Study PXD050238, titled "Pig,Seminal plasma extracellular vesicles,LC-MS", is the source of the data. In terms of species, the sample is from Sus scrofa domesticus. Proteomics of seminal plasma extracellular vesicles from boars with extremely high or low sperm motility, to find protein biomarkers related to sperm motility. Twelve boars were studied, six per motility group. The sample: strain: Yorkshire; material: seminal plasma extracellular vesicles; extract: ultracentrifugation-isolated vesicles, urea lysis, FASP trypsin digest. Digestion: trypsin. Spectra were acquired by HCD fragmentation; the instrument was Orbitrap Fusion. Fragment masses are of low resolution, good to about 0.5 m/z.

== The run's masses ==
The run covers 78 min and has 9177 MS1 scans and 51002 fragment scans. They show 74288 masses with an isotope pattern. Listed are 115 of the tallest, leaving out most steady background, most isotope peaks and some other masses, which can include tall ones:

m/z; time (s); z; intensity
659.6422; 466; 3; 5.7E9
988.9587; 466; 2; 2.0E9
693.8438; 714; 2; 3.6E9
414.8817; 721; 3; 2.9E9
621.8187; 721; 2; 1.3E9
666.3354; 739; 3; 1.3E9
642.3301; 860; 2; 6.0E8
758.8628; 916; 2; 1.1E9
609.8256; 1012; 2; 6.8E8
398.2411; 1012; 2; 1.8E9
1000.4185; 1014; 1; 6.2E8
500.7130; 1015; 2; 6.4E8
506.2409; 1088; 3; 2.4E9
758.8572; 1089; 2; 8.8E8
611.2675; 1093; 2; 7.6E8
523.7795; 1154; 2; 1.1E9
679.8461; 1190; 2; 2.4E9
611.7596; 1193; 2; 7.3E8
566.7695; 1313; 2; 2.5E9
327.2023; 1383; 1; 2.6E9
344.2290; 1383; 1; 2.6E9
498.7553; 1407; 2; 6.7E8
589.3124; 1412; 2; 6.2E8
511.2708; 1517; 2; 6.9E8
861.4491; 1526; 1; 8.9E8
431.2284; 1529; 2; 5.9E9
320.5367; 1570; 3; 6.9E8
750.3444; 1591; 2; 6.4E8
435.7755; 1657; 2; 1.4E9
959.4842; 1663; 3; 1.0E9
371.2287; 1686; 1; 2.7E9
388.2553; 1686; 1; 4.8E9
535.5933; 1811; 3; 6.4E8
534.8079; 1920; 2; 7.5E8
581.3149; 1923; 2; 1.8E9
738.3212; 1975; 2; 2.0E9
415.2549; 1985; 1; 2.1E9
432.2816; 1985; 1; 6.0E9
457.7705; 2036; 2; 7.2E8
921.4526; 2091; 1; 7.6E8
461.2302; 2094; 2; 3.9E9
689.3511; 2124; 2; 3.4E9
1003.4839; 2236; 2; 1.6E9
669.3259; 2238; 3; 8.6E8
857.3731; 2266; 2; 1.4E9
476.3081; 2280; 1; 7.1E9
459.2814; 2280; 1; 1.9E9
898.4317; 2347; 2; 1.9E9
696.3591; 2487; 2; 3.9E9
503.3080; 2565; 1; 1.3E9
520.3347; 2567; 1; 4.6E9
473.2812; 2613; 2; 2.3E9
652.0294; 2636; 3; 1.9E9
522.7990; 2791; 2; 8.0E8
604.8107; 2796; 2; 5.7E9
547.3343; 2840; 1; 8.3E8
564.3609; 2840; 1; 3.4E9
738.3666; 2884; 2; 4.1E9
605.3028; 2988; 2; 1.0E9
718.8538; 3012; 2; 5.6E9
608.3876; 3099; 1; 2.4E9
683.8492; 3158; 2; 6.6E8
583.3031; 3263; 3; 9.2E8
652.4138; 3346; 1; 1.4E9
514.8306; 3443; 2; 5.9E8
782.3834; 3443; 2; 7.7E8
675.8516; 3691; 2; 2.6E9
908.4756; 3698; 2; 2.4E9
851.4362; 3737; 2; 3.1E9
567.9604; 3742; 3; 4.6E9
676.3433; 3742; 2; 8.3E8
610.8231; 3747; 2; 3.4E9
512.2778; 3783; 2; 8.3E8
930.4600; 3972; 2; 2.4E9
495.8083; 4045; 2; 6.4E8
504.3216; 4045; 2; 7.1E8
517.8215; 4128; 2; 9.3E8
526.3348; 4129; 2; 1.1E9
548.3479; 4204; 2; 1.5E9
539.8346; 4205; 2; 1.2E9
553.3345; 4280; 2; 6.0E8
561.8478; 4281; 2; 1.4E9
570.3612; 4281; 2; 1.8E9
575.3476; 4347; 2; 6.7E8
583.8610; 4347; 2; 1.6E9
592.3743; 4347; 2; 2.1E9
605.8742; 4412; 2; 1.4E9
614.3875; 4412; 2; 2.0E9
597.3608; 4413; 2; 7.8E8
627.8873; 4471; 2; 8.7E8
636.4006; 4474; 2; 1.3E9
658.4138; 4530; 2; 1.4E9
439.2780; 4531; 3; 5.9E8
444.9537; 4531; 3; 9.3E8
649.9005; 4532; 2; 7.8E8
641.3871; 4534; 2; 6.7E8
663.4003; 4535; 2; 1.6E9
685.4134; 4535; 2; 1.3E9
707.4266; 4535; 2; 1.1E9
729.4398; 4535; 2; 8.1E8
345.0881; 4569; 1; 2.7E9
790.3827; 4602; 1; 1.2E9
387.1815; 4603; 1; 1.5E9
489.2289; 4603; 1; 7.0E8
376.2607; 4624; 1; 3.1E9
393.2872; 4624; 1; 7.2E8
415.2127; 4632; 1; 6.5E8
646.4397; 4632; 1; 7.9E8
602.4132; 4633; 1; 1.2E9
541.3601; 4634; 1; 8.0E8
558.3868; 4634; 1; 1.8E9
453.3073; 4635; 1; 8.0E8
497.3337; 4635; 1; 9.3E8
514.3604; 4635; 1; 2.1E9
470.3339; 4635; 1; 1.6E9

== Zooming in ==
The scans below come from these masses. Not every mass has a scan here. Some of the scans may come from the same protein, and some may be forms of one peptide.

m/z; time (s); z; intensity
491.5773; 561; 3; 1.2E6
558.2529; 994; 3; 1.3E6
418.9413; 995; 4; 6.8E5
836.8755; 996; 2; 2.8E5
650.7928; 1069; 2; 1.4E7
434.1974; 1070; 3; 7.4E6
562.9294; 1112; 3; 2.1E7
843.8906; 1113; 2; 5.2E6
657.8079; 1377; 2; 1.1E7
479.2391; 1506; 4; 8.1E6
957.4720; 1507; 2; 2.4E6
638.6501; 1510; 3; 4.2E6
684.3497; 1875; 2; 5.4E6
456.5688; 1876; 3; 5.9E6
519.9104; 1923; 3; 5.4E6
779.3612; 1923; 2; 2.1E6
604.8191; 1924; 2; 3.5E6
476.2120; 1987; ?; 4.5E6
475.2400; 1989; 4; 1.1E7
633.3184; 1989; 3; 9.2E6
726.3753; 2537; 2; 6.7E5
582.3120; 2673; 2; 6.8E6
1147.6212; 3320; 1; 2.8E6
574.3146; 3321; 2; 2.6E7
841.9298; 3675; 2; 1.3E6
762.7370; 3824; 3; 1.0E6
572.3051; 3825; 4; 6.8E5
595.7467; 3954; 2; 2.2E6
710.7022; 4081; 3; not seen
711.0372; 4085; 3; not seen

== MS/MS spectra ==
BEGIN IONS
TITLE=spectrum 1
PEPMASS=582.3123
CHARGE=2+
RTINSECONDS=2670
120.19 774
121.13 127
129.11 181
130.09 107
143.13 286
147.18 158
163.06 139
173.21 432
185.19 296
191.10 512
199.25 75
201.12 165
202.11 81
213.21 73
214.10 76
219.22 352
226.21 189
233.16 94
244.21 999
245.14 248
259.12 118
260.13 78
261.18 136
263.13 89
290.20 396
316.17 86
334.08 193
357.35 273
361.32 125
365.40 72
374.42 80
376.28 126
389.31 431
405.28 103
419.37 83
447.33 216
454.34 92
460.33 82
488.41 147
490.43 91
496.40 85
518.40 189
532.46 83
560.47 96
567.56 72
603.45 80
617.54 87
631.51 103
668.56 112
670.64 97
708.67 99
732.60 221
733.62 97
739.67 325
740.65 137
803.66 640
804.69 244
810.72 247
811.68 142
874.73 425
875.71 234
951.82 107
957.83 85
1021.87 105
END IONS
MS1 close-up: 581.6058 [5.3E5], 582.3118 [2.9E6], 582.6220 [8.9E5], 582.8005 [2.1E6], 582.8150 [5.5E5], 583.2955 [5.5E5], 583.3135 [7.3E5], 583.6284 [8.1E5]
Fragment ions: [(147.18, "y1 +K"), (244.21, "y2 +P"), (357.35, "y3 +L"), (617.54, "y5 +M[Oxidation]I"), (732.60, "y6 +D"), (803.66, "y7 +A"), (874.73, "y8 +A"), (143.13, "b2 +AA"), (290.20, "b3 +F"), (361.32, "b4 +A"), (129.11, "y1-18"), (226.21, "y2-18"), (120.19, "imm F"), (733.62, "y6 M+1"), (804.69, "y7 M+1"), (875.71, "y8 M+1")]
Suggested sequence: AAFAADM[Oxidation]ILPK [high, 99%]

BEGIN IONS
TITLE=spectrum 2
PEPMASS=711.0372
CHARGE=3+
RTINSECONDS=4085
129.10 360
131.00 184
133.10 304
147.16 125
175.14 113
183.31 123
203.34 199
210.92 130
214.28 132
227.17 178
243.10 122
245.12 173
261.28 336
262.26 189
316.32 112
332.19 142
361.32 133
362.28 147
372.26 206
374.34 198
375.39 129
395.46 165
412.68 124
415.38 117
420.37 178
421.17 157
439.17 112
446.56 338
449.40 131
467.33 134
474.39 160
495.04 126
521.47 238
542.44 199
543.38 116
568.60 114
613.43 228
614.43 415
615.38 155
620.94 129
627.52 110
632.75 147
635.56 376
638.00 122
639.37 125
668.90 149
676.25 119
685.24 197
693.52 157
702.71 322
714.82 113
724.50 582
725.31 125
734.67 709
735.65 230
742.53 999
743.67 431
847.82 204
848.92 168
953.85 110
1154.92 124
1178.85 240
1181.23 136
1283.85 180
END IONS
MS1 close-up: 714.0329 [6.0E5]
Fragment ions: [(147.16, "y1 +K"), (261.28, "y2 +N"), (374.34, "y3 +I"), (521.47, "y4 +F"), (635.56, "y5 +N"), (734.67, "y6 +V"), (847.82, "y7 +L"), (1178.85, "y10 +SDE"), (467.33, "b4"), (614.43, "b5 +F"), (742.53, "b6 +Q"), (420.37, "b7(2+) +P"), (1154.92, "b10 +LSD"), (1283.85, "b11 +E"), (129.10, "y1-18"), (449.40, "b4-18"), (724.50, "b6-18"), (615.38, "b5 M+1"), (725.31, "b6-18 M+1"), (735.65, "y6 M+1"), (743.67, "b6 M+1")]
Suggested sequence: ESLHFQPLSDELVNFINK at M+1 [high, 99%]

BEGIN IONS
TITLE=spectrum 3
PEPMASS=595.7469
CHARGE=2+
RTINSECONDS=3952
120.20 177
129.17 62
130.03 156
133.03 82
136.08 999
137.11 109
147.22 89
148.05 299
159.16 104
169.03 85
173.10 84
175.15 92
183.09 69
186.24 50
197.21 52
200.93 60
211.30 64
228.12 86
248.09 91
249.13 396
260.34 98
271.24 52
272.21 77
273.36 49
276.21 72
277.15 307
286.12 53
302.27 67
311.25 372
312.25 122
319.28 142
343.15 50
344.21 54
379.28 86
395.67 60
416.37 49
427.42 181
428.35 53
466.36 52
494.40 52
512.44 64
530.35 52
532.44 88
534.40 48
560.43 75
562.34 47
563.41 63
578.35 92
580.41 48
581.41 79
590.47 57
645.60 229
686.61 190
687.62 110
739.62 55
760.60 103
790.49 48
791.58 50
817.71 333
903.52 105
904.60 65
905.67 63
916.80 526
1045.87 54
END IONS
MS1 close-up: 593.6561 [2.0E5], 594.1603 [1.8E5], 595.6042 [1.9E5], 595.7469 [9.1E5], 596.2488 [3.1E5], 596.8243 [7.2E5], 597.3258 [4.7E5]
Fragment ions: [(148.05, "y1 +E"), (311.25, "y2 +Y"), (248.09, "b2 +SC[Carbamidomethyl]"), (319.28, "b3 +A"), (466.36, "b4 +F"), (581.41, "b5 +D"), (130.03, "y1-18"), (120.20, "imm F"), (136.08, "imm Y"), (159.16, "imm W")]
Suggested sequence: SC[Carbamidomethyl]AFDWIYE [medium, 80%]

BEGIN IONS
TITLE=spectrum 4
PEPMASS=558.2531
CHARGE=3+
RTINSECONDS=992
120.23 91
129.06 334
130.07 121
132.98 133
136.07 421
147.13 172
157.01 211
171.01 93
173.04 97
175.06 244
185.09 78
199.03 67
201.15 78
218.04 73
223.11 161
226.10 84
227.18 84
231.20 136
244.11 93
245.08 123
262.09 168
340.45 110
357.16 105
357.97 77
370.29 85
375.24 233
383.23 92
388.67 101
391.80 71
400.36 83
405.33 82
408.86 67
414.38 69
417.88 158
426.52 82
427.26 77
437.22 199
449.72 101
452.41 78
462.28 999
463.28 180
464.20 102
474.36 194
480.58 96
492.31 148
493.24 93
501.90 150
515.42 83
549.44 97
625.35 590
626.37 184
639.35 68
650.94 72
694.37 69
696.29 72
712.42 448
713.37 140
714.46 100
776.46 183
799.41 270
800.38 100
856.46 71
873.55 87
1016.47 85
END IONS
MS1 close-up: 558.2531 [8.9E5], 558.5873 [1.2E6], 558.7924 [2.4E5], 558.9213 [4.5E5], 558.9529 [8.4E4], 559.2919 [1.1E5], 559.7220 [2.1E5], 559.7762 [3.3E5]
Fragment ions: [(175.06, "y1 +R"), (262.09, "y2 +S"), (375.24, "y3 +I"), (462.28, "y4 +S"), (625.35, "y5 +Y"), (712.42, "y6 +S"), (799.41, "y7 +S"), (400.36, "y7(2+)"), (1016.47, "y9 +GC[Carbamidomethyl]"), (650.94, "y11(2+) +HF"), (245.08, "b2 +ED"), (244.11, "y2-18"), (694.37, "y6-18"), (492.31, "b4-18"), (639.35, "b5-18"), (696.29, "b6-18"), (120.23, "imm F"), (136.07, "imm Y"), (463.28, "y4 M+1"), (626.37, "y5 M+1"), (713.37, "y6 M+1"), (800.38, "y7 M+1")]
Suggested sequence: EDKHFGC[Carbamidomethyl]SSYSISR [high, 99%]

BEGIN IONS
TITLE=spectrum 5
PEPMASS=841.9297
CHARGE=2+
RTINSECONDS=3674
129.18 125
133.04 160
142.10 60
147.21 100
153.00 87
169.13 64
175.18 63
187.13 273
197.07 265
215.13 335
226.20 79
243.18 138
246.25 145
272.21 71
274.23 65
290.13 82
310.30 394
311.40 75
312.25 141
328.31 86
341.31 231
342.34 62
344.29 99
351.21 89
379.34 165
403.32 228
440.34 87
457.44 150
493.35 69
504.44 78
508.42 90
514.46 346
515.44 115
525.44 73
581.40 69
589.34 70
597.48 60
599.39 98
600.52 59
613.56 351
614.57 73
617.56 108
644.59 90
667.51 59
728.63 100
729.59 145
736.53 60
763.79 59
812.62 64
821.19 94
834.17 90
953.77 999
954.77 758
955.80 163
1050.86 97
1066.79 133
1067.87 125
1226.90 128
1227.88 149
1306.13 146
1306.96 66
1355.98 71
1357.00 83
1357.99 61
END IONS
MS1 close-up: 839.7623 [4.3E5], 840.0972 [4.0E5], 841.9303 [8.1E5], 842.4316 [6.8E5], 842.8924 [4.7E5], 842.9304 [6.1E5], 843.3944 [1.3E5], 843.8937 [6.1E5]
Fragment ions: [(147.21, "y1 +K"), (310.30, "y2 +Y"), (514.46, "y4 +GF"), (613.56, "y5 +V"), (728.63, "y6 +N[Deamidated]"), (953.77, "y8 +PQ"), (1066.79, "y9 +L"), (215.13, "b2 +IT"), (328.31, "b3 +L"), (617.56, "b5 +EC[Carbamidomethyl]"), (129.18, "y1-18"), (440.34, "y3-17"), (599.39, "b5-18"), (1357.00, "b12-17"), (589.34, "a5"), (457.44, "y3 or b4"), (1226.90, "b11 or y10"), (515.44, "y4 M+1"), (614.57, "y5 M+1"), (954.77, "y8 M+1"), (1357.99, "b12-17 M+1")]
Suggested sequence: ITLEC[Carbamidomethyl]LPQN[Deamidated]VGFYK [fairly high, 90%]

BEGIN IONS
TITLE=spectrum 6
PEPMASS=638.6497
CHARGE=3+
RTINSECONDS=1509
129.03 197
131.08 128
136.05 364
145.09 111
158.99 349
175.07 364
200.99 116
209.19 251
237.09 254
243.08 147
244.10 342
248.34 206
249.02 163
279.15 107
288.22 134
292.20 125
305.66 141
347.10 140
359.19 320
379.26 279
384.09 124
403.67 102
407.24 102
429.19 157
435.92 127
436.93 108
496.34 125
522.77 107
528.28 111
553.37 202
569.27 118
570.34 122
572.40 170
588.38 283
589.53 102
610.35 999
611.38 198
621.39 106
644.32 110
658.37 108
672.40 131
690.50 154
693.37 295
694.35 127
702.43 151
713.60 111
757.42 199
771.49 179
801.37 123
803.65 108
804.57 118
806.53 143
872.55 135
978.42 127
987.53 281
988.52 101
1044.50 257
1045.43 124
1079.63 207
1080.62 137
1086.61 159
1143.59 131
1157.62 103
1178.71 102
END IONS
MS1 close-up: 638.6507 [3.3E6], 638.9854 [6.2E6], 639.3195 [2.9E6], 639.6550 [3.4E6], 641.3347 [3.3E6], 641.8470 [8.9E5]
Fragment ions: [(175.07, "y1 +R"), (288.22, "y2 +I"), (359.19, "y3 +A"), (496.34, "y4 +H"), (553.37, "y5 +G"), (610.35, "y6 +G"), (305.66, "y6(2+)"), (757.42, "y7 +M[Oxidation]"), (435.92, "y8(2+) +L"), (1143.59, "y11 +TGD"), (572.40, "y11(2+)"), (690.50, "y13(2+) +HV"), (145.09, "b2 +SG"), (244.10, "b3 +V"), (407.24, "b4 +Y"), (771.49, "b7 +QHV"), (872.55, "b8 +T"), (1044.50, "b10 +GD"), (522.77, "b10(2+)"), (1157.62, "b11 +L"), (570.34, "b11-18(2+)"), (379.26, "a4 or y7(2+)"), (672.40, "b6 or b13-18(2+)"), (136.05, "imm Y"), (611.38, "y6 M+1"), (1045.43, "b10 M+1")]
Suggested sequence: SGVYQHVTGDLM[Oxidation]GGHAIR [high, 99%]

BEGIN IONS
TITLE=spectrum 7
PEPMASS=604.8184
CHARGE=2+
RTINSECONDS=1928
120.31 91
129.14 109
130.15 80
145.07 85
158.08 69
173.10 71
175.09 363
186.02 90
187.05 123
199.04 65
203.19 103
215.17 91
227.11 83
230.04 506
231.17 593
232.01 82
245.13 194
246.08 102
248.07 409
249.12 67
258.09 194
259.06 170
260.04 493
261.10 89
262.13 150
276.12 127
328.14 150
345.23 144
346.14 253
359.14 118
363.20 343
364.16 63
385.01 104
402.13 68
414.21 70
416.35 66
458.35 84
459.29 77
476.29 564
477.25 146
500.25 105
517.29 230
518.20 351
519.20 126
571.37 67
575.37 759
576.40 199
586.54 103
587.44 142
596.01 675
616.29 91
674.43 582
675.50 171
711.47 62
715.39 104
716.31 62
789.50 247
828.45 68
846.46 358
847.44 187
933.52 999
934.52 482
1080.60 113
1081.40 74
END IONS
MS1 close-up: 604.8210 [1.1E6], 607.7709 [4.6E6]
Fragment ions: [(175.09, "y1 +R"), (262.13, "y2 +S"), (476.29, "y4 +LT"), (575.37, "y5 +V"), (674.43, "y6 +V"), (789.50, "y7 +D"), (846.46, "y8 +G"), (933.52, "y9 +S"), (1080.60, "y10 +F"), (276.12, "b2 +QF"), (158.08, "y1-17"), (245.13, "y2-17"), (258.09, "b2-18"), (402.13, "b4-18"), (517.29, "b5-18"), (518.20, "b5-17"), (616.29, "b6-18"), (715.39, "b7-18"), (248.07, "a2"), (345.23, "y3-18 or b3-18"), (346.14, "b3-17 or y3-17"), (363.20, "y3 or b3"), (458.35, "y4-18 or y9-18(2+)"), (596.01, "parent-18(2+)"), (477.25, "y4 M+1"), (519.20, "b5-17 M+1"), (576.40, "y5 M+1"), (675.50, "y6 M+1"), (847.44, "y8 M+1"), (934.52, "y9 M+1"), (1081.40, "y10 M+1")]
Suggested sequence: QFSGDVVLTSR [high, 99%]

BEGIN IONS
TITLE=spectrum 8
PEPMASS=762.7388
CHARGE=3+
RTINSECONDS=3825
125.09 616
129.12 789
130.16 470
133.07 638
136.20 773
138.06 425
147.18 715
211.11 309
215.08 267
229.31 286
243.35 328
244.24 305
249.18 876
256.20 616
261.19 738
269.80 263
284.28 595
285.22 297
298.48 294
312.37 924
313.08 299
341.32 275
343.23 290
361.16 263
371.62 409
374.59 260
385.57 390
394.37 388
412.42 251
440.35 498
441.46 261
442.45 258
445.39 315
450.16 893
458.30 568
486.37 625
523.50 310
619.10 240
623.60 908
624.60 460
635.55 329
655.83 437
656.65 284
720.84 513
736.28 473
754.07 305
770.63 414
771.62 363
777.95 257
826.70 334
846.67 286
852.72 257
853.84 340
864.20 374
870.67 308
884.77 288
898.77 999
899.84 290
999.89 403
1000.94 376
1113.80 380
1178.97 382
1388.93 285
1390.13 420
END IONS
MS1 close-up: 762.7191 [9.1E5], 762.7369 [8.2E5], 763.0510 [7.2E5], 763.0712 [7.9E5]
Fragment ions: [(147.18, "y1 +K"), (261.19, "y2 +N"), (374.59, "y3 +I"), (635.55, "y5 +NF"), (1388.93, "y12"), (486.37, "b4"), (623.60, "b5 +H"), (312.37, "b5(2+)"), (770.63, "b6 +F"), (898.77, "b7 +Q"), (450.16, "b7(2+)"), (655.83, "b11(2+)"), (720.84, "b12(2+) +E"), (826.70, "b14(2+) +LV"), (243.35, "y2-18"), (129.12, "a1 or y1-18"), (624.60, "b5 M+1"), (899.84, "b7 M+1")]
Suggested sequence: RESLHFQPLSDELVNFINK [high, 99%]

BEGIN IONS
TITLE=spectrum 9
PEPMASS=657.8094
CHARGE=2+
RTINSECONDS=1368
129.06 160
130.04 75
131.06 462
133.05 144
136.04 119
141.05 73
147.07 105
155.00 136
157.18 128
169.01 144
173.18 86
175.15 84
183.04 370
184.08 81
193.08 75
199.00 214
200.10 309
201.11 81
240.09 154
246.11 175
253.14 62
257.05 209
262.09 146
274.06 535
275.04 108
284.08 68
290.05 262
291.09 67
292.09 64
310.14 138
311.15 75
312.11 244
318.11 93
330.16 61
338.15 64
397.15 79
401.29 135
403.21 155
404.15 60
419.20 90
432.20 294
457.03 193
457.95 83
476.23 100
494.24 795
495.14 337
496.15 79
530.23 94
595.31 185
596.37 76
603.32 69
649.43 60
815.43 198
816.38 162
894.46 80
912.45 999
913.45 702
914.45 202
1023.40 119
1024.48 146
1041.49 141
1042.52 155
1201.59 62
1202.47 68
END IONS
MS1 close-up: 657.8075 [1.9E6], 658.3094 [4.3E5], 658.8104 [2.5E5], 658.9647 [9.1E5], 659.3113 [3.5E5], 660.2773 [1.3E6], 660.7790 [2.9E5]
Fragment ions: [(147.07, "y1 +K"), (310.14, "y2 +Y"), (397.15, "y3 +S"), (494.24, "y4 +P"), (595.31, "y5 +T"), (815.43, "y7 +GY"), (912.45, "y8 +P"), (457.03, "y8(2+)"), (1041.49, "y9 +E"), (1201.59, "y10 +C[Carbamidomethyl]"), (274.06, "b2 +IC[Carbamidomethyl]"), (403.21, "b3 +E"), (129.06, "y1-18"), (476.23, "y4-18"), (894.46, "y8-18"), (1024.48, "y9-17"), (257.05, "b2-17"), (246.11, "a2"), (136.04, "imm Y"), (404.15, "b3 M+1"), (495.14, "y4 M+1"), (596.37, "y5 M+1"), (913.45, "y8 M+1")]
Suggested sequence: IC[Carbamidomethyl]EPGYTPSYK [high, 99%]

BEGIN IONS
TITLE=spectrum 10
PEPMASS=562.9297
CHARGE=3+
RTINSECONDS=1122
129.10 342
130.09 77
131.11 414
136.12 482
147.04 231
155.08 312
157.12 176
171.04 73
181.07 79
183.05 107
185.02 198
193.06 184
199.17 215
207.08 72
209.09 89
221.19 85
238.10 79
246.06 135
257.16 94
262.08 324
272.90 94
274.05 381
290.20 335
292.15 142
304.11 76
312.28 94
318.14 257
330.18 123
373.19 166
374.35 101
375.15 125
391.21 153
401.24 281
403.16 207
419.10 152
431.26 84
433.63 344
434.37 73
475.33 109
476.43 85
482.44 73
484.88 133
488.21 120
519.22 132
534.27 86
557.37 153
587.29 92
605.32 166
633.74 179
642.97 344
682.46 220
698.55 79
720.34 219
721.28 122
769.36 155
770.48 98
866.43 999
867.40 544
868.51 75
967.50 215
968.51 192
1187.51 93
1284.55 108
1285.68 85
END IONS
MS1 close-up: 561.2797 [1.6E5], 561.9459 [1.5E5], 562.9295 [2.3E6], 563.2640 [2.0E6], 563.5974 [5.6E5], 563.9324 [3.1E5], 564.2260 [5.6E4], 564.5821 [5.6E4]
Relative to scan 9, the neutral mass is about 372.16 Da heavier. Recurring here: that scan's b2, b3 and y1. Shifted by that mass: that scan's y2 to 682.46 (y5 here), y3 to 769.36 (y6 here), y4 to 866.43 (y7 here), y5 to 967.50 (y8 here), y7 to 1187.51 (y10 here).
Fragment ions: [(147.04, "y1 +K"), (262.08, "y2 +D"), (391.21, "y3 +E"), (519.22, "y4 +K"), (682.46, "y5 +Y"), (769.36, "y6 +S"), (866.43, "y7 +P"), (433.63, "y7(2+)"), (967.50, "y8 +T"), (1187.51, "y10 +GY"), (1284.55, "y11 +P"), (642.97, "y11(2+)"), (274.05, "b2 +IC[Carbamidomethyl]"), (403.16, "b3 +E"), (720.34, "b6 +PGY"), (129.10, "y1-18"), (373.19, "y3-18"), (475.33, "y8-18(2+)"), (698.55, "y12-18(2+)"), (246.06, "a2"), (375.15, "a3"), (136.12, "imm Y"), (721.28, "b6 M+1"), (770.48, "y6 M+1"), (867.40, "y7 M+1"), (1285.68, "y11 M+1")]
Suggested sequence: IC[Carbamidomethyl]EPGYTPSYKEDK [high, 99%]

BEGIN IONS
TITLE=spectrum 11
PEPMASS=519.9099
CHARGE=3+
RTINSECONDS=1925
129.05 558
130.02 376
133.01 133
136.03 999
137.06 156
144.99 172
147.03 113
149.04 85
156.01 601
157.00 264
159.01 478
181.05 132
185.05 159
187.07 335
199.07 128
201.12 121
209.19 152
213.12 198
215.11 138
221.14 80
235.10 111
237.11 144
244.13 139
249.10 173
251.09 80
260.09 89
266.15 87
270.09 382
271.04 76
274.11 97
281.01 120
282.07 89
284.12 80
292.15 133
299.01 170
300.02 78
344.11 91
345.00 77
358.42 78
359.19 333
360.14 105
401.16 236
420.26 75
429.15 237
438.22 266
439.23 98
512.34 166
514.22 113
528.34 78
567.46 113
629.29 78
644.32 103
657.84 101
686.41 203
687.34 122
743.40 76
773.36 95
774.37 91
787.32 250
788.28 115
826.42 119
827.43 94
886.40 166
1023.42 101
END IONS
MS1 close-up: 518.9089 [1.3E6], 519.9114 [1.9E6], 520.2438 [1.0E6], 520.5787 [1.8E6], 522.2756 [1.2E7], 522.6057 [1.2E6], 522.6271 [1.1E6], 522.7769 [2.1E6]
Compared with scan 6, this peptide measures about 356.22 Da lighter. Recurring here: that scan's b2 and b3. Moved by the same mass, divided by the ion's charge: that scan's y7 to 401.16 (y4 here), y11 to 787.32 (y8 here), y13(2+) to 512.34 (y10(2+) here).
Fragment ions: [(156.01, "y1 +H"), (213.12, "y2 +G"), (270.09, "y3 +G"), (401.16, "y4 +M"), (201.12, "y4(2+)"), (514.22, "y5 +L"), (629.29, "y6 +D"), (686.41, "y7 +G"), (344.11, "y7(2+)"), (787.32, "y8 +T"), (886.40, "y9 +V"), (1023.42, "y10 +H"), (512.34, "y10(2+)"), (657.84, "y12(2+) +YQ"), (144.99, "b2 +SG"), (244.13, "b3 +V"), (644.32, "a6"), (743.40, "a7"), (136.03, "imm Y"), (788.28, "y8 M+1")]
Suggested sequence: SGVYQHVTGDLMGGH [high, 99%]

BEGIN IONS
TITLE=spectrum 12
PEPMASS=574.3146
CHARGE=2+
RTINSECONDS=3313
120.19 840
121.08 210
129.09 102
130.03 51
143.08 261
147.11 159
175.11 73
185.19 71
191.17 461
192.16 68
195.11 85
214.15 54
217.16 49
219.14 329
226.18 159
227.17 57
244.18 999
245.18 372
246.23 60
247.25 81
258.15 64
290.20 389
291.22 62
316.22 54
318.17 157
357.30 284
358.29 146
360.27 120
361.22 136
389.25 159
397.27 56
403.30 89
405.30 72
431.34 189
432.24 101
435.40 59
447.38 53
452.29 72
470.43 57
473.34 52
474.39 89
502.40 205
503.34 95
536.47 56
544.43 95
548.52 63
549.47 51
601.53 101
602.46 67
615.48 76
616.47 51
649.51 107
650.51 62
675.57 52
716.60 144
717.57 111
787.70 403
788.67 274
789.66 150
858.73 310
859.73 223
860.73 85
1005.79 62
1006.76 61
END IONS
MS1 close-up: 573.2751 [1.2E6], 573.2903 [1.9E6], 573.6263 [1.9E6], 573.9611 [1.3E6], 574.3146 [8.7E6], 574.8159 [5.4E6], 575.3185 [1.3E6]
Compared with scan 1, this peptide measures about 16.00 Da lighter. The peaks in common include scan 1's b2, b3, b4, y1, y2 and y3. Moved by the same mass: that scan's y5 to 601.53, y7 to 787.70, y8 to 858.73.
Fragment ions: [(147.11, "y1 +K"), (244.18, "y2 +P"), (357.30, "y3 +L"), (470.43, "y4 +I"), (601.53, "y5 +M"), (787.70, "y7 +AD"), (858.73, "y8 +A"), (143.08, "b2 +AA"), (290.20, "b3 +F"), (361.22, "b4 +A"), (129.09, "y1-18"), (226.18, "y2-18"), (452.29, "y4-18"), (120.19, "imm F")]
Suggested sequence: AAFAADMILPK [high, 99%]

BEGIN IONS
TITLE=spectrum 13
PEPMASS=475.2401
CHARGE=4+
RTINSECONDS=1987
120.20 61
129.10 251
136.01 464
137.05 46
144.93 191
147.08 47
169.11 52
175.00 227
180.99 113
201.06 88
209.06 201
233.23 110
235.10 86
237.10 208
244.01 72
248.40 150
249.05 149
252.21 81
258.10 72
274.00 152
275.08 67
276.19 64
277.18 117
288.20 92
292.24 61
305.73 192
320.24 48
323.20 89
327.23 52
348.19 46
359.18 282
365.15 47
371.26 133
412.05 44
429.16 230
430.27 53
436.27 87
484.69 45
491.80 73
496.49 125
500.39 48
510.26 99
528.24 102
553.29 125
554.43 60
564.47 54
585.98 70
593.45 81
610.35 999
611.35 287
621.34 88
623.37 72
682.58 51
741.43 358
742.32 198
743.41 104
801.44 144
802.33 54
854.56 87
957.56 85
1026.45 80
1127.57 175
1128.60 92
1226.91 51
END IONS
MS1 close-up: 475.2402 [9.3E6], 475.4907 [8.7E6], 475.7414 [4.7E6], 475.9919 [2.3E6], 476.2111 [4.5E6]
Relative to scan 6, the neutral mass is about 16.00 Da lighter. Shared peaks include that scan's b3, y1, y2, y3, y4, y5, y6 and y6(2+). Shifted by that mass, divided by the ion's charge: that scan's y7 to 741.43, y11 to 1127.57, y11(2+) to 564.47, y13(2+) to 682.58.
Fragment ions: [(175.00, "y1 +R"), (288.20, "y2 +I"), (359.18, "y3 +A"), (496.49, "y4 +H"), (553.29, "y5 +G"), (277.18, "y5(2+)"), (610.35, "y6 +G"), (305.73, "y6(2+)"), (741.43, "y7 +M"), (371.26, "y7(2+)"), (854.56, "y8 +L"), (1127.57, "y11 +TGD"), (564.47, "y11(2+)"), (682.58, "y13(2+) +HV"), (244.01, "b3 +SGV"), (144.93, "b2 or y2(2+)"), (136.01, "imm Y"), (554.43, "y5 M+1"), (611.35, "y6 M+1"), (742.32, "y7 M+1"), (1128.60, "y11 M+1")]
Suggested sequence: SGVYQHVTGDLMGGHAIR [high, 99%]

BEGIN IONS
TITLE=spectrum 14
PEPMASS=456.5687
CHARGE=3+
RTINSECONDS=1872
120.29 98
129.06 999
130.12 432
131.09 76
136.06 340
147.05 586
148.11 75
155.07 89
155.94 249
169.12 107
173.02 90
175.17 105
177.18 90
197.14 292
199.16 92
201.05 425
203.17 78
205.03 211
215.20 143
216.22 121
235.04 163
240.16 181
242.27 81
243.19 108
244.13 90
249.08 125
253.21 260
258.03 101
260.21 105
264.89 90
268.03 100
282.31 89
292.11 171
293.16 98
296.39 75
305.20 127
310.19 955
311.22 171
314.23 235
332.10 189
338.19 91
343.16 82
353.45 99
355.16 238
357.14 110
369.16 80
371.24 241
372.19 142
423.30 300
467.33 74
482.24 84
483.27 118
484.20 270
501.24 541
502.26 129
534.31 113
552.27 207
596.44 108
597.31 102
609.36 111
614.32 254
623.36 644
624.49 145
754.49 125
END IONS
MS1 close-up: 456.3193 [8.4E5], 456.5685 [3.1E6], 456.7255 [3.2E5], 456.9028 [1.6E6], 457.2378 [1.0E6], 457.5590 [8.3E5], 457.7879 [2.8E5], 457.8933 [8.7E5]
Fragment ions: [(147.05, "y1 +K"), (310.19, "y2 +Y"), (423.30, "y3 +I"), (552.27, "y4 +E"), (623.36, "y5 +A"), (754.49, "y6 +M"), (501.24, "b4"), (614.32, "b5 +I"), (129.06, "y1-18"), (534.31, "y4-18"), (355.16, "b3-17"), (483.27, "b4-18"), (484.20, "b4-17"), (136.06, "imm Y"), (502.26, "b4 M+1"), (624.49, "y5 M+1")]
Suggested sequence: NEKEIMAEIYK [high, 99%]

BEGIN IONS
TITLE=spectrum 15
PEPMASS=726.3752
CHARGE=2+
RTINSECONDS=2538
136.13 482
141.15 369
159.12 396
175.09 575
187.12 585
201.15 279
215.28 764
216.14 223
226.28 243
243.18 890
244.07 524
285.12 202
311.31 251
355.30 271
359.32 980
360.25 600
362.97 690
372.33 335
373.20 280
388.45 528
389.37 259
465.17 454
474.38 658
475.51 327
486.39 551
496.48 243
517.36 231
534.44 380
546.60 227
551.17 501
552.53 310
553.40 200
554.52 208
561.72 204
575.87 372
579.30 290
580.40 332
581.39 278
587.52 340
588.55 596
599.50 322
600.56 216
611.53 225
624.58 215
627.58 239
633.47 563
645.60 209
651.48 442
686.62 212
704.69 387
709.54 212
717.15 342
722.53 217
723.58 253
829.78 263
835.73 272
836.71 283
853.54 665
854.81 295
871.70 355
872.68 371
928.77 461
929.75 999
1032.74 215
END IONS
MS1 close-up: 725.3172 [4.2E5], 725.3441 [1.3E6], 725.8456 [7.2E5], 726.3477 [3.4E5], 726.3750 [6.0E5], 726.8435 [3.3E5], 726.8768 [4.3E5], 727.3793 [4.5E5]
Fragment ions: [(627.58, "y6"), (853.54, "y8 +PE"), (243.18, "b2 +LE"), (372.33, "b3 +E"), (486.39, "b4 +N"), (599.50, "b5 +L"), (215.28, "a2"), (717.15, "parent-18(2+)")]
Suggested sequence: LEENLPETHSVAL [high, 99%]

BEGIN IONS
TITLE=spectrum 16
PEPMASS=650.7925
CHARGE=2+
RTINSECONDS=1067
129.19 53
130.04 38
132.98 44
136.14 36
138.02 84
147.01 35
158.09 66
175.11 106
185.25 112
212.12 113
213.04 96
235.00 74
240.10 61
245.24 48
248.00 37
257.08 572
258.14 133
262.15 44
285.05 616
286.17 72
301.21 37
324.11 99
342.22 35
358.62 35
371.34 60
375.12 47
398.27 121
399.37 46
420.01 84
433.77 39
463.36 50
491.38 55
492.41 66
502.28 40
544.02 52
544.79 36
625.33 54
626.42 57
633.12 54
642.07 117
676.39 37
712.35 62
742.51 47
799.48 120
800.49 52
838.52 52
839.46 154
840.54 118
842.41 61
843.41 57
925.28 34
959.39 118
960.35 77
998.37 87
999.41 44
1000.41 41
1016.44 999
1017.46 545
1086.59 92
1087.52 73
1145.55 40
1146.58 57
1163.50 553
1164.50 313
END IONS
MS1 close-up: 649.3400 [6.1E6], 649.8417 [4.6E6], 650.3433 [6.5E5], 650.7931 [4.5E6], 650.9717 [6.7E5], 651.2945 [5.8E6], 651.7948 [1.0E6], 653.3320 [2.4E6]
Relative to scan 4, this peptide measures about 372.17 Da lighter. Shared peaks include scan 4's y1, y2, y3, y5, y6, y7 and y9.
Fragment ions: [(175.11, "y1 +R"), (262.15, "y2 +S"), (375.12, "y3 +I"), (625.33, "y5 +YS"), (712.35, "y6 +S"), (799.48, "y7 +S"), (959.39, "y8 +C[Carbamidomethyl]"), (1016.44, "y9 +G"), (1163.50, "y10 +F"), (285.05, "b2 +HF"), (342.22, "b3 +G"), (502.28, "b4 +C[Carbamidomethyl]"), (676.39, "b6 +SS"), (839.46, "b7 +Y"), (158.09, "y1-17"), (998.37, "y9-18"), (1145.55, "y10-18"), (324.11, "b3-18"), (257.08, "a2"), (642.07, "parent-18(2+)"), (136.14, "imm Y"), (800.49, "y7 M+1"), (960.35, "y8 M+1"), (1017.46, "y9 M+1"), (1164.50, "y10 M+1")]
Suggested sequence: HFGC[Carbamidomethyl]SSYSISR [high, 99%]

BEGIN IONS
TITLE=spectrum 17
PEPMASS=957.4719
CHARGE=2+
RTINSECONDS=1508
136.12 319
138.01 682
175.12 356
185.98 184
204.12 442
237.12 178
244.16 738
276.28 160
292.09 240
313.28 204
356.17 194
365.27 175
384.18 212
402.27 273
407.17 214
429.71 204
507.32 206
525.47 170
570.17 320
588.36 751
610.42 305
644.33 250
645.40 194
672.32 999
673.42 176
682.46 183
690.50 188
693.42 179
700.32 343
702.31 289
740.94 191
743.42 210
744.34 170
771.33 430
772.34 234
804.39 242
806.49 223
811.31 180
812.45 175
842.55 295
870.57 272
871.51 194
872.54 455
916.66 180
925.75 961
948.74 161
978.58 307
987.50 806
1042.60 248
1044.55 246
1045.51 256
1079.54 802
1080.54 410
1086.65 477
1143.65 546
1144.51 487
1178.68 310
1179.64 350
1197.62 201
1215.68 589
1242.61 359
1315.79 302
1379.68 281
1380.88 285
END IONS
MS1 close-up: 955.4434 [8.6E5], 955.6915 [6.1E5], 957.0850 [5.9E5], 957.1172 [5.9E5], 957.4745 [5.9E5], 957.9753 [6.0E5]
Same neutral mass as scan 6, at another charge and at about the same time. The peaks in common include scan 6's b4, b7, b8, b10, y1, y6, y11 and y13(2+).
Fragment ions: [(175.12, "y1 +R"), (610.42, "y6"), (870.57, "y8 +LM[Oxidation]"), (1042.60, "y10 +GD"), (1143.65, "y11 +T"), (1242.61, "y12 +V"), (1379.68, "y13 +H"), (690.50, "y13(2+)"), (244.16, "b3 +SGV"), (407.17, "b4 +Y"), (672.32, "b6 +QH"), (771.33, "b7 +V"), (872.54, "b8 +T"), (1044.55, "b10 +GD"), (507.32, "a5"), (644.33, "a6"), (743.42, "a7"), (948.74, "parent-18(2+)"), (136.12, "imm Y"), (673.42, "b6 M+1"), (772.34, "b7 M+1"), (871.51, "y8 M+1"), (1144.51, "y11 M+1"), (1380.88, "y13 M+1")]
Suggested sequence: SGVYQHVTGDLM[Oxidation]GGHAIR [high, 99%]

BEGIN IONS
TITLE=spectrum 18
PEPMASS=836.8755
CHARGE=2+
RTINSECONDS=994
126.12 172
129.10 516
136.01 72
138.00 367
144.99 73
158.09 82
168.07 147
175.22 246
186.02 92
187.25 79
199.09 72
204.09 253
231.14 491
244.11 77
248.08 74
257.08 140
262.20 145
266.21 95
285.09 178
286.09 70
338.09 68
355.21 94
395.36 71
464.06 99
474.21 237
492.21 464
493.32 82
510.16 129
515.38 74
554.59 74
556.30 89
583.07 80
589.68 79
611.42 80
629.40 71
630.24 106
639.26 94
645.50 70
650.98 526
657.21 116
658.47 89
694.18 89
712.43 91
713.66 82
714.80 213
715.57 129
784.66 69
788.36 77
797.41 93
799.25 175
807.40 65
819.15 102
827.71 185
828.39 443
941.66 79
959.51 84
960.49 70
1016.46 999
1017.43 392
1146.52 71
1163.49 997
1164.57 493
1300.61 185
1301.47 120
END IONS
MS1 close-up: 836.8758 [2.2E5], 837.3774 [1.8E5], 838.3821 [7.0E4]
Same neutral mass as scan 4, at another charge and at about the same time. The peaks in common include scan 4's y1, y2, y6, y7, y9 and y11(2+).
Fragment ions: [(175.22, "y1 +R"), (262.20, "y2 +S"), (712.43, "y6"), (799.25, "y7 +S"), (959.51, "y8 +C[Carbamidomethyl]"), (1016.46, "y9 +G"), (1163.49, "y10 +F"), (1300.61, "y11 +H"), (650.98, "y11(2+)"), (714.80, "y12(2+) +K"), (510.16, "b4"), (657.21, "b5 +F"), (158.09, "y1-17"), (244.11, "y2-18"), (1146.52, "y10-17"), (355.21, "b3-18"), (492.21, "b4-18"), (639.26, "b5-18"), (629.40, "a5"), (827.71, "parent-18(2+)"), (136.01, "imm Y"), (1017.43, "y9 M+1"), (1164.57, "y10 M+1"), (1301.47, "y11 M+1")]
Suggested sequence: EDKHFGC[Carbamidomethyl]SSYSISR [high, 99%]

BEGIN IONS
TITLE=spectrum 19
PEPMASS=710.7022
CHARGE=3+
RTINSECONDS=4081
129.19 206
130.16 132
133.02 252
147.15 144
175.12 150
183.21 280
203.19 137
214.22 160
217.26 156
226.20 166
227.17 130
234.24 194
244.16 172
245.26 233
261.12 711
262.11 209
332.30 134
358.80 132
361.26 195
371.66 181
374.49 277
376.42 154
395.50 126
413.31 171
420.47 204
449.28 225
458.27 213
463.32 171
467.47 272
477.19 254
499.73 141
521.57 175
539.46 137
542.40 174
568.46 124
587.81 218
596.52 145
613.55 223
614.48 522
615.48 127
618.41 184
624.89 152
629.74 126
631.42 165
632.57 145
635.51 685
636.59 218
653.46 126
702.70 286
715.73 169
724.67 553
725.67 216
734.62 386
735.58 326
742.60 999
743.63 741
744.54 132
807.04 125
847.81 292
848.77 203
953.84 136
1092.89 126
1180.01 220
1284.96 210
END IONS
Against scan 8, this peptide measures about 156.11 Da lighter. Shared peaks include that scan's y3 and y5. Shifted by that mass, divided by the ion's charge: scan 8's b5 to 467.47 (b4 here), b5(2+) to 234.24 (b4(2+) here), b6 to 614.48 (b5 here), b7 to 742.60 (b6 here).
Fragment ions: [(374.49, "y3 +INK"), (521.57, "y4 +F"), (635.51, "y5 +N"), (734.62, "y6 +V"), (847.81, "y7 +L"), (217.26, "b2 +ES"), (467.47, "b4 +LH"), (234.24, "b4(2+)"), (614.48, "b5 +F"), (742.60, "b6 +Q"), (420.47, "b7(2+) +P"), (477.19, "b8(2+) +L"), (596.52, "b5-18"), (615.48, "b5 M+1"), (636.59, "y5 M+1"), (848.77, "y7 M+1")]
Suggested sequence: ESLHFQPLSDELVNFINK [high, 99%]

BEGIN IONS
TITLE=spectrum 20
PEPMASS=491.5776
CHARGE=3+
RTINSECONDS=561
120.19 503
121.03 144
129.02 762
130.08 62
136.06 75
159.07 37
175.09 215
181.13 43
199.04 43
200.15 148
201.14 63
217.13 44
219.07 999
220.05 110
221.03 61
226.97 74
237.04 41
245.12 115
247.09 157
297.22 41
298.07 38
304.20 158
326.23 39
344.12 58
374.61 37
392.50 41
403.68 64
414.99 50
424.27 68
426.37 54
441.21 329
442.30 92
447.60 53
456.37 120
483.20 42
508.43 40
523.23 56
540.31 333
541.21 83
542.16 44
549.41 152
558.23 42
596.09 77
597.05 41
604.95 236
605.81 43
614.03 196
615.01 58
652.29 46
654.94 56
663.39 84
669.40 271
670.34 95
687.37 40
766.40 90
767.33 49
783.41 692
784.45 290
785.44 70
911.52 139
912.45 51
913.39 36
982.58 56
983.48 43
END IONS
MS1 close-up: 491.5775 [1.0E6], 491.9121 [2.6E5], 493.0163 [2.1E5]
Fragment ions: [(175.09, "y1 +R"), (304.20, "y2 +E"), (441.21, "y3 +H"), (540.31, "y4 +V"), (669.40, "y5 +E"), (783.41, "y6 +N"), (911.52, "y7 +K"), (456.37, "y7(2+)"), (982.58, "y8 +A"), (549.41, "y9(2+) +D"), (614.03, "y10(2+) +E"), (663.39, "y11(2+) +V"), (247.09, "b2 +FV"), (424.27, "y3-17"), (652.29, "y5-17"), (766.40, "y6-17"), (604.95, "y10-18(2+)"), (219.07, "a2"), (120.19, "imm F"), (442.30, "y3 M+1"), (541.21, "y4 M+1"), (670.34, "y5 M+1"), (767.33, "y6-17 M+1"), (784.45, "y6 M+1"), (912.45, "y7 M+1"), (983.48, "y8 M+1")]
Suggested sequence: FVEDAKNEVHER [high, 99%]

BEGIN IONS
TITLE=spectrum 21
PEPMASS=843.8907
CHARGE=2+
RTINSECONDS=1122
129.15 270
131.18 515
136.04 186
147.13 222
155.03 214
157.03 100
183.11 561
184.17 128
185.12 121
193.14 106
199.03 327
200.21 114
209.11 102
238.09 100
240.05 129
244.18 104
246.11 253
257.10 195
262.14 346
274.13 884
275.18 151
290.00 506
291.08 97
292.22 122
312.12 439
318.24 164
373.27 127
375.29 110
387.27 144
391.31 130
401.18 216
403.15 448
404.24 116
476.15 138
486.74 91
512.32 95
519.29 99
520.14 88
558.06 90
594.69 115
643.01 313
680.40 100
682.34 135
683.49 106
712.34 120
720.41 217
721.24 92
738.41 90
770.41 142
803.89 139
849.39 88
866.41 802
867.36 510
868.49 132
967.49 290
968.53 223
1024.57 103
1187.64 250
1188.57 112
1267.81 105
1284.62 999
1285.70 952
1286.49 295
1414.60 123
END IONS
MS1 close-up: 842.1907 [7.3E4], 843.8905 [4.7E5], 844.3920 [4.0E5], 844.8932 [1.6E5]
Same neutral mass as scan 10, in a different charge state and at about the same time. The peaks in common include scan 10's y3, y4, y5, y7, y8, y10, y11 and y11(2+).
Fragment ions: [(147.13, "y1 +K"), (262.14, "y2 +D"), (391.31, "y3 +E"), (519.29, "y4 +K"), (682.34, "y5 +Y"), (866.41, "y7 +PS"), (967.49, "y8 +T"), (1187.64, "y10 +GY"), (1284.62, "y11 +P"), (643.01, "y11(2+)"), (274.13, "b2 +IC[Carbamidomethyl]"), (403.15, "b3 +E"), (720.41, "b6 +PGY"), (129.15, "y1-18"), (244.18, "y2-18"), (373.27, "y3-18"), (849.39, "y7-17"), (246.11, "a2"), (375.29, "a3"), (136.04, "imm Y"), (404.24, "b3 M+1"), (721.24, "b6 M+1"), (867.36, "y7 M+1"), (968.53, "y8 M+1"), (1188.57, "y10 M+1"), (1285.70, "y11 M+1")]
Suggested sequence: IC[Carbamidomethyl]EPGYTPSYKEDK [high, 99%]

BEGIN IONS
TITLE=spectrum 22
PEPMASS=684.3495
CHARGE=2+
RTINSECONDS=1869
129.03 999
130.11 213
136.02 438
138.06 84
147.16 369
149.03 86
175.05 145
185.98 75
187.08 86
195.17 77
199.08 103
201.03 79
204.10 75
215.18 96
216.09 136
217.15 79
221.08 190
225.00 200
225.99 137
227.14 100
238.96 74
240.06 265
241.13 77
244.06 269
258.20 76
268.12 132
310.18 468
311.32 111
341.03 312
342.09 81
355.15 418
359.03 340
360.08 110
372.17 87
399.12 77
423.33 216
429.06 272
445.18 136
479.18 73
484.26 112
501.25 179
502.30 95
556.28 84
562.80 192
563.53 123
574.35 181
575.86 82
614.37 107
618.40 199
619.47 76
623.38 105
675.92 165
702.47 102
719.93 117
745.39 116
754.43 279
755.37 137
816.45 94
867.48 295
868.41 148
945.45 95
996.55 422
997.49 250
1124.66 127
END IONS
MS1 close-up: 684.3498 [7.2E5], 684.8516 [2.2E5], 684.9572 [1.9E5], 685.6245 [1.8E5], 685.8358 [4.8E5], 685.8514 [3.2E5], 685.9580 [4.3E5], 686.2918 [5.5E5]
The same neutral mass as scan 14, in a different charge state and at about the same time. Recurring here: that scan's b4, b5, y1, y2, y3, y5 and y6.
Fragment ions: [(147.16, "y1 +K"), (310.18, "y2 +Y"), (423.33, "y3 +I"), (623.38, "y5 +AE"), (754.43, "y6 +M"), (867.48, "y7 +I"), (996.55, "y8 +E"), (1124.66, "y9 +K"), (562.80, "y9(2+)"), (244.06, "b2 +NE"), (372.17, "b3 +K"), (501.25, "b4 +E"), (614.37, "b5 +I"), (745.39, "b6 +M"), (816.45, "b7 +A"), (945.45, "b8 +E"), (129.03, "y1-18"), (355.15, "b3-17"), (484.26, "b4-17"), (216.09, "a2"), (136.02, "imm Y"), (755.37, "y6 M+1"), (868.41, "y7 M+1"), (997.49, "y8 M+1")]
Suggested sequence: NEKEIMAEIYK [high, 99%]

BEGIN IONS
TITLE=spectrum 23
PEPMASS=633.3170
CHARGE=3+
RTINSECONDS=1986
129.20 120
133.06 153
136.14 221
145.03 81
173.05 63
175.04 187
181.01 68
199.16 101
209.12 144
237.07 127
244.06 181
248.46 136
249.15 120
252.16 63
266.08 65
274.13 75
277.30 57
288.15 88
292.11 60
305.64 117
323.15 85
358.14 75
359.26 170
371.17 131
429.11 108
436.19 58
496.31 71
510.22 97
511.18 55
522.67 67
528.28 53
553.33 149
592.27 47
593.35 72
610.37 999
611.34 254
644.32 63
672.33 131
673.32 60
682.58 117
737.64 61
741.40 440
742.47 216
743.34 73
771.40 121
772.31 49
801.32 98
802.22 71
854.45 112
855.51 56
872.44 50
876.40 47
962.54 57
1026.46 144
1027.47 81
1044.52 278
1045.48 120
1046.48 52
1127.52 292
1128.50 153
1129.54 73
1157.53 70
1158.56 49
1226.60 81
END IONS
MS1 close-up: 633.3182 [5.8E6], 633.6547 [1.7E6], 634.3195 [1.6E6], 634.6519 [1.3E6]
The same neutral mass as scan 13, in a different charge state and at about the same time. Recurring here: scan 13's y5, y5(2+), y6, y6(2+), y7, y8, y11 and y13(2+).
Fragment ions: [(175.04, "y1 +R"), (288.15, "y2 +I"), (359.26, "y3 +A"), (496.31, "y4 +H"), (249.15, "y4(2+)"), (553.33, "y5 +G"), (277.30, "y5(2+)"), (610.37, "y6 +G"), (305.64, "y6(2+)"), (741.40, "y7 +M"), (854.45, "y8 +L"), (1127.52, "y11 +TGD"), (1226.60, "y12 +V"), (682.58, "y13(2+) +H"), (145.03, "b2 +SG"), (244.06, "b3 +V"), (672.33, "b6 +YQH"), (771.40, "b7 +V"), (872.44, "b8 +T"), (1044.52, "b10 +GD"), (522.67, "b10(2+)"), (1157.53, "b11 +L"), (592.27, "y6-18"), (593.35, "y6-17"), (644.32, "a6"), (1026.46, "y10 or b10-18"), (136.14, "imm Y"), (611.34, "y6 M+1"), (742.47, "y7 M+1"), (772.31, "b7 M+1"), (1045.48, "b10 M+1"), (1128.50, "y11 M+1"), (1158.56, "b11 M+1")]
Suggested sequence: SGVYQHVTGDLMGGHAIR [high, 99%]

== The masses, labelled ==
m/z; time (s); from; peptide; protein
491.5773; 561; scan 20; FVEDAKNEVHER; CBR3
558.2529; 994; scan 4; EDKHFGC[Carbamidomethyl]SSYSISR; CTSB
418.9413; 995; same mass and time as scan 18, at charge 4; EDKHFGC[Carbamidomethyl]SSYSISR; CTSB
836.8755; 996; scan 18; EDKHFGC[Carbamidomethyl]SSYSISR; CTSB
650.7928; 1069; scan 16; HFGC[Carbamidomethyl]SSYSISR; CTSB
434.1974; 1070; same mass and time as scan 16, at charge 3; HFGC[Carbamidomethyl]SSYSISR; CTSB
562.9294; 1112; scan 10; IC[Carbamidomethyl]EPGYTPSYKEDK; CTSB
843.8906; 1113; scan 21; IC[Carbamidomethyl]EPGYTPSYKEDK; CTSB
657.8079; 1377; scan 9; IC[Carbamidomethyl]EPGYTPSYK; CTSB
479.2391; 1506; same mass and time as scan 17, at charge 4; SGVYQHVTGDLM[Oxidation]GGHAIR; CTSB
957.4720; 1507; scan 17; SGVYQHVTGDLM[Oxidation]GGHAIR; CTSB
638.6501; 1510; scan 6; SGVYQHVTGDLM[Oxidation]GGHAIR; CTSB
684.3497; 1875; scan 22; NEKEIMAEIYK; CTSB
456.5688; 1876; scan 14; NEKEIMAEIYK; CTSB
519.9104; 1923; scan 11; SGVYQHVTGDLMGGH; CTSB
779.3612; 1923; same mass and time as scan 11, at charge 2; SGVYQHVTGDLMGGH; CTSB
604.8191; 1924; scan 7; QFSGDVVLTSR; CBR3
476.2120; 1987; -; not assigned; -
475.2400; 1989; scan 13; SGVYQHVTGDLMGGHAIR; CTSB
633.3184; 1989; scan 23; SGVYQHVTGDLMGGHAIR; CTSB
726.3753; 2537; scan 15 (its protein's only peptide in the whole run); LEENLPETHSVAL; Solute carrier family 35 member F2 (A0A8D0NEF0) (rests on one peptide)
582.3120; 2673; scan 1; AAFAADM[Oxidation]ILPK; CTSB
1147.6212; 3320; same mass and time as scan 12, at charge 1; AAFAADMILPK; CTSB
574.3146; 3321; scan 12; AAFAADMILPK; CTSB
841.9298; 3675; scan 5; ITLEC[Carbamidomethyl]LPQN[Deamidated]VGFYK; Glucosamine 6-phosphate N-acetyltransferase (A0A480V697)
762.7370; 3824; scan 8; RESLHFQPLSDELVNFINK; CTSB
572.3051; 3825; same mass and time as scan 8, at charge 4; RESLHFQPLSDELVNFINK; CTSB
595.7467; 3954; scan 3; SC[Carbamidomethyl]AFDWIYE (uncertain); NME2, if the peptide is right
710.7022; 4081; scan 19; ESLHFQPLSDELVNFINK; CTSB
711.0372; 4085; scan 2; ESLHFQPLSDELVNFINK at M+1; CTSB

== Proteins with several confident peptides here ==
- Scans 1, 2, 4, 6, 8, 9, 10, 11, 12, 13, 14, 16, 17, 18, 19, 21, 22 and 23: 10 peptides of Cathepsin B (CTSB, A1E295). These scans cover residues 18-36, 72-82, 210-245 and 264-281 of its 335 residues.
- Scans 7 and 20: 2 peptides of Carbonyl reductase (NADPH) (CBR3, F1SGX4). These scans cover residues 28-38 and 175-186 of its 277 residues.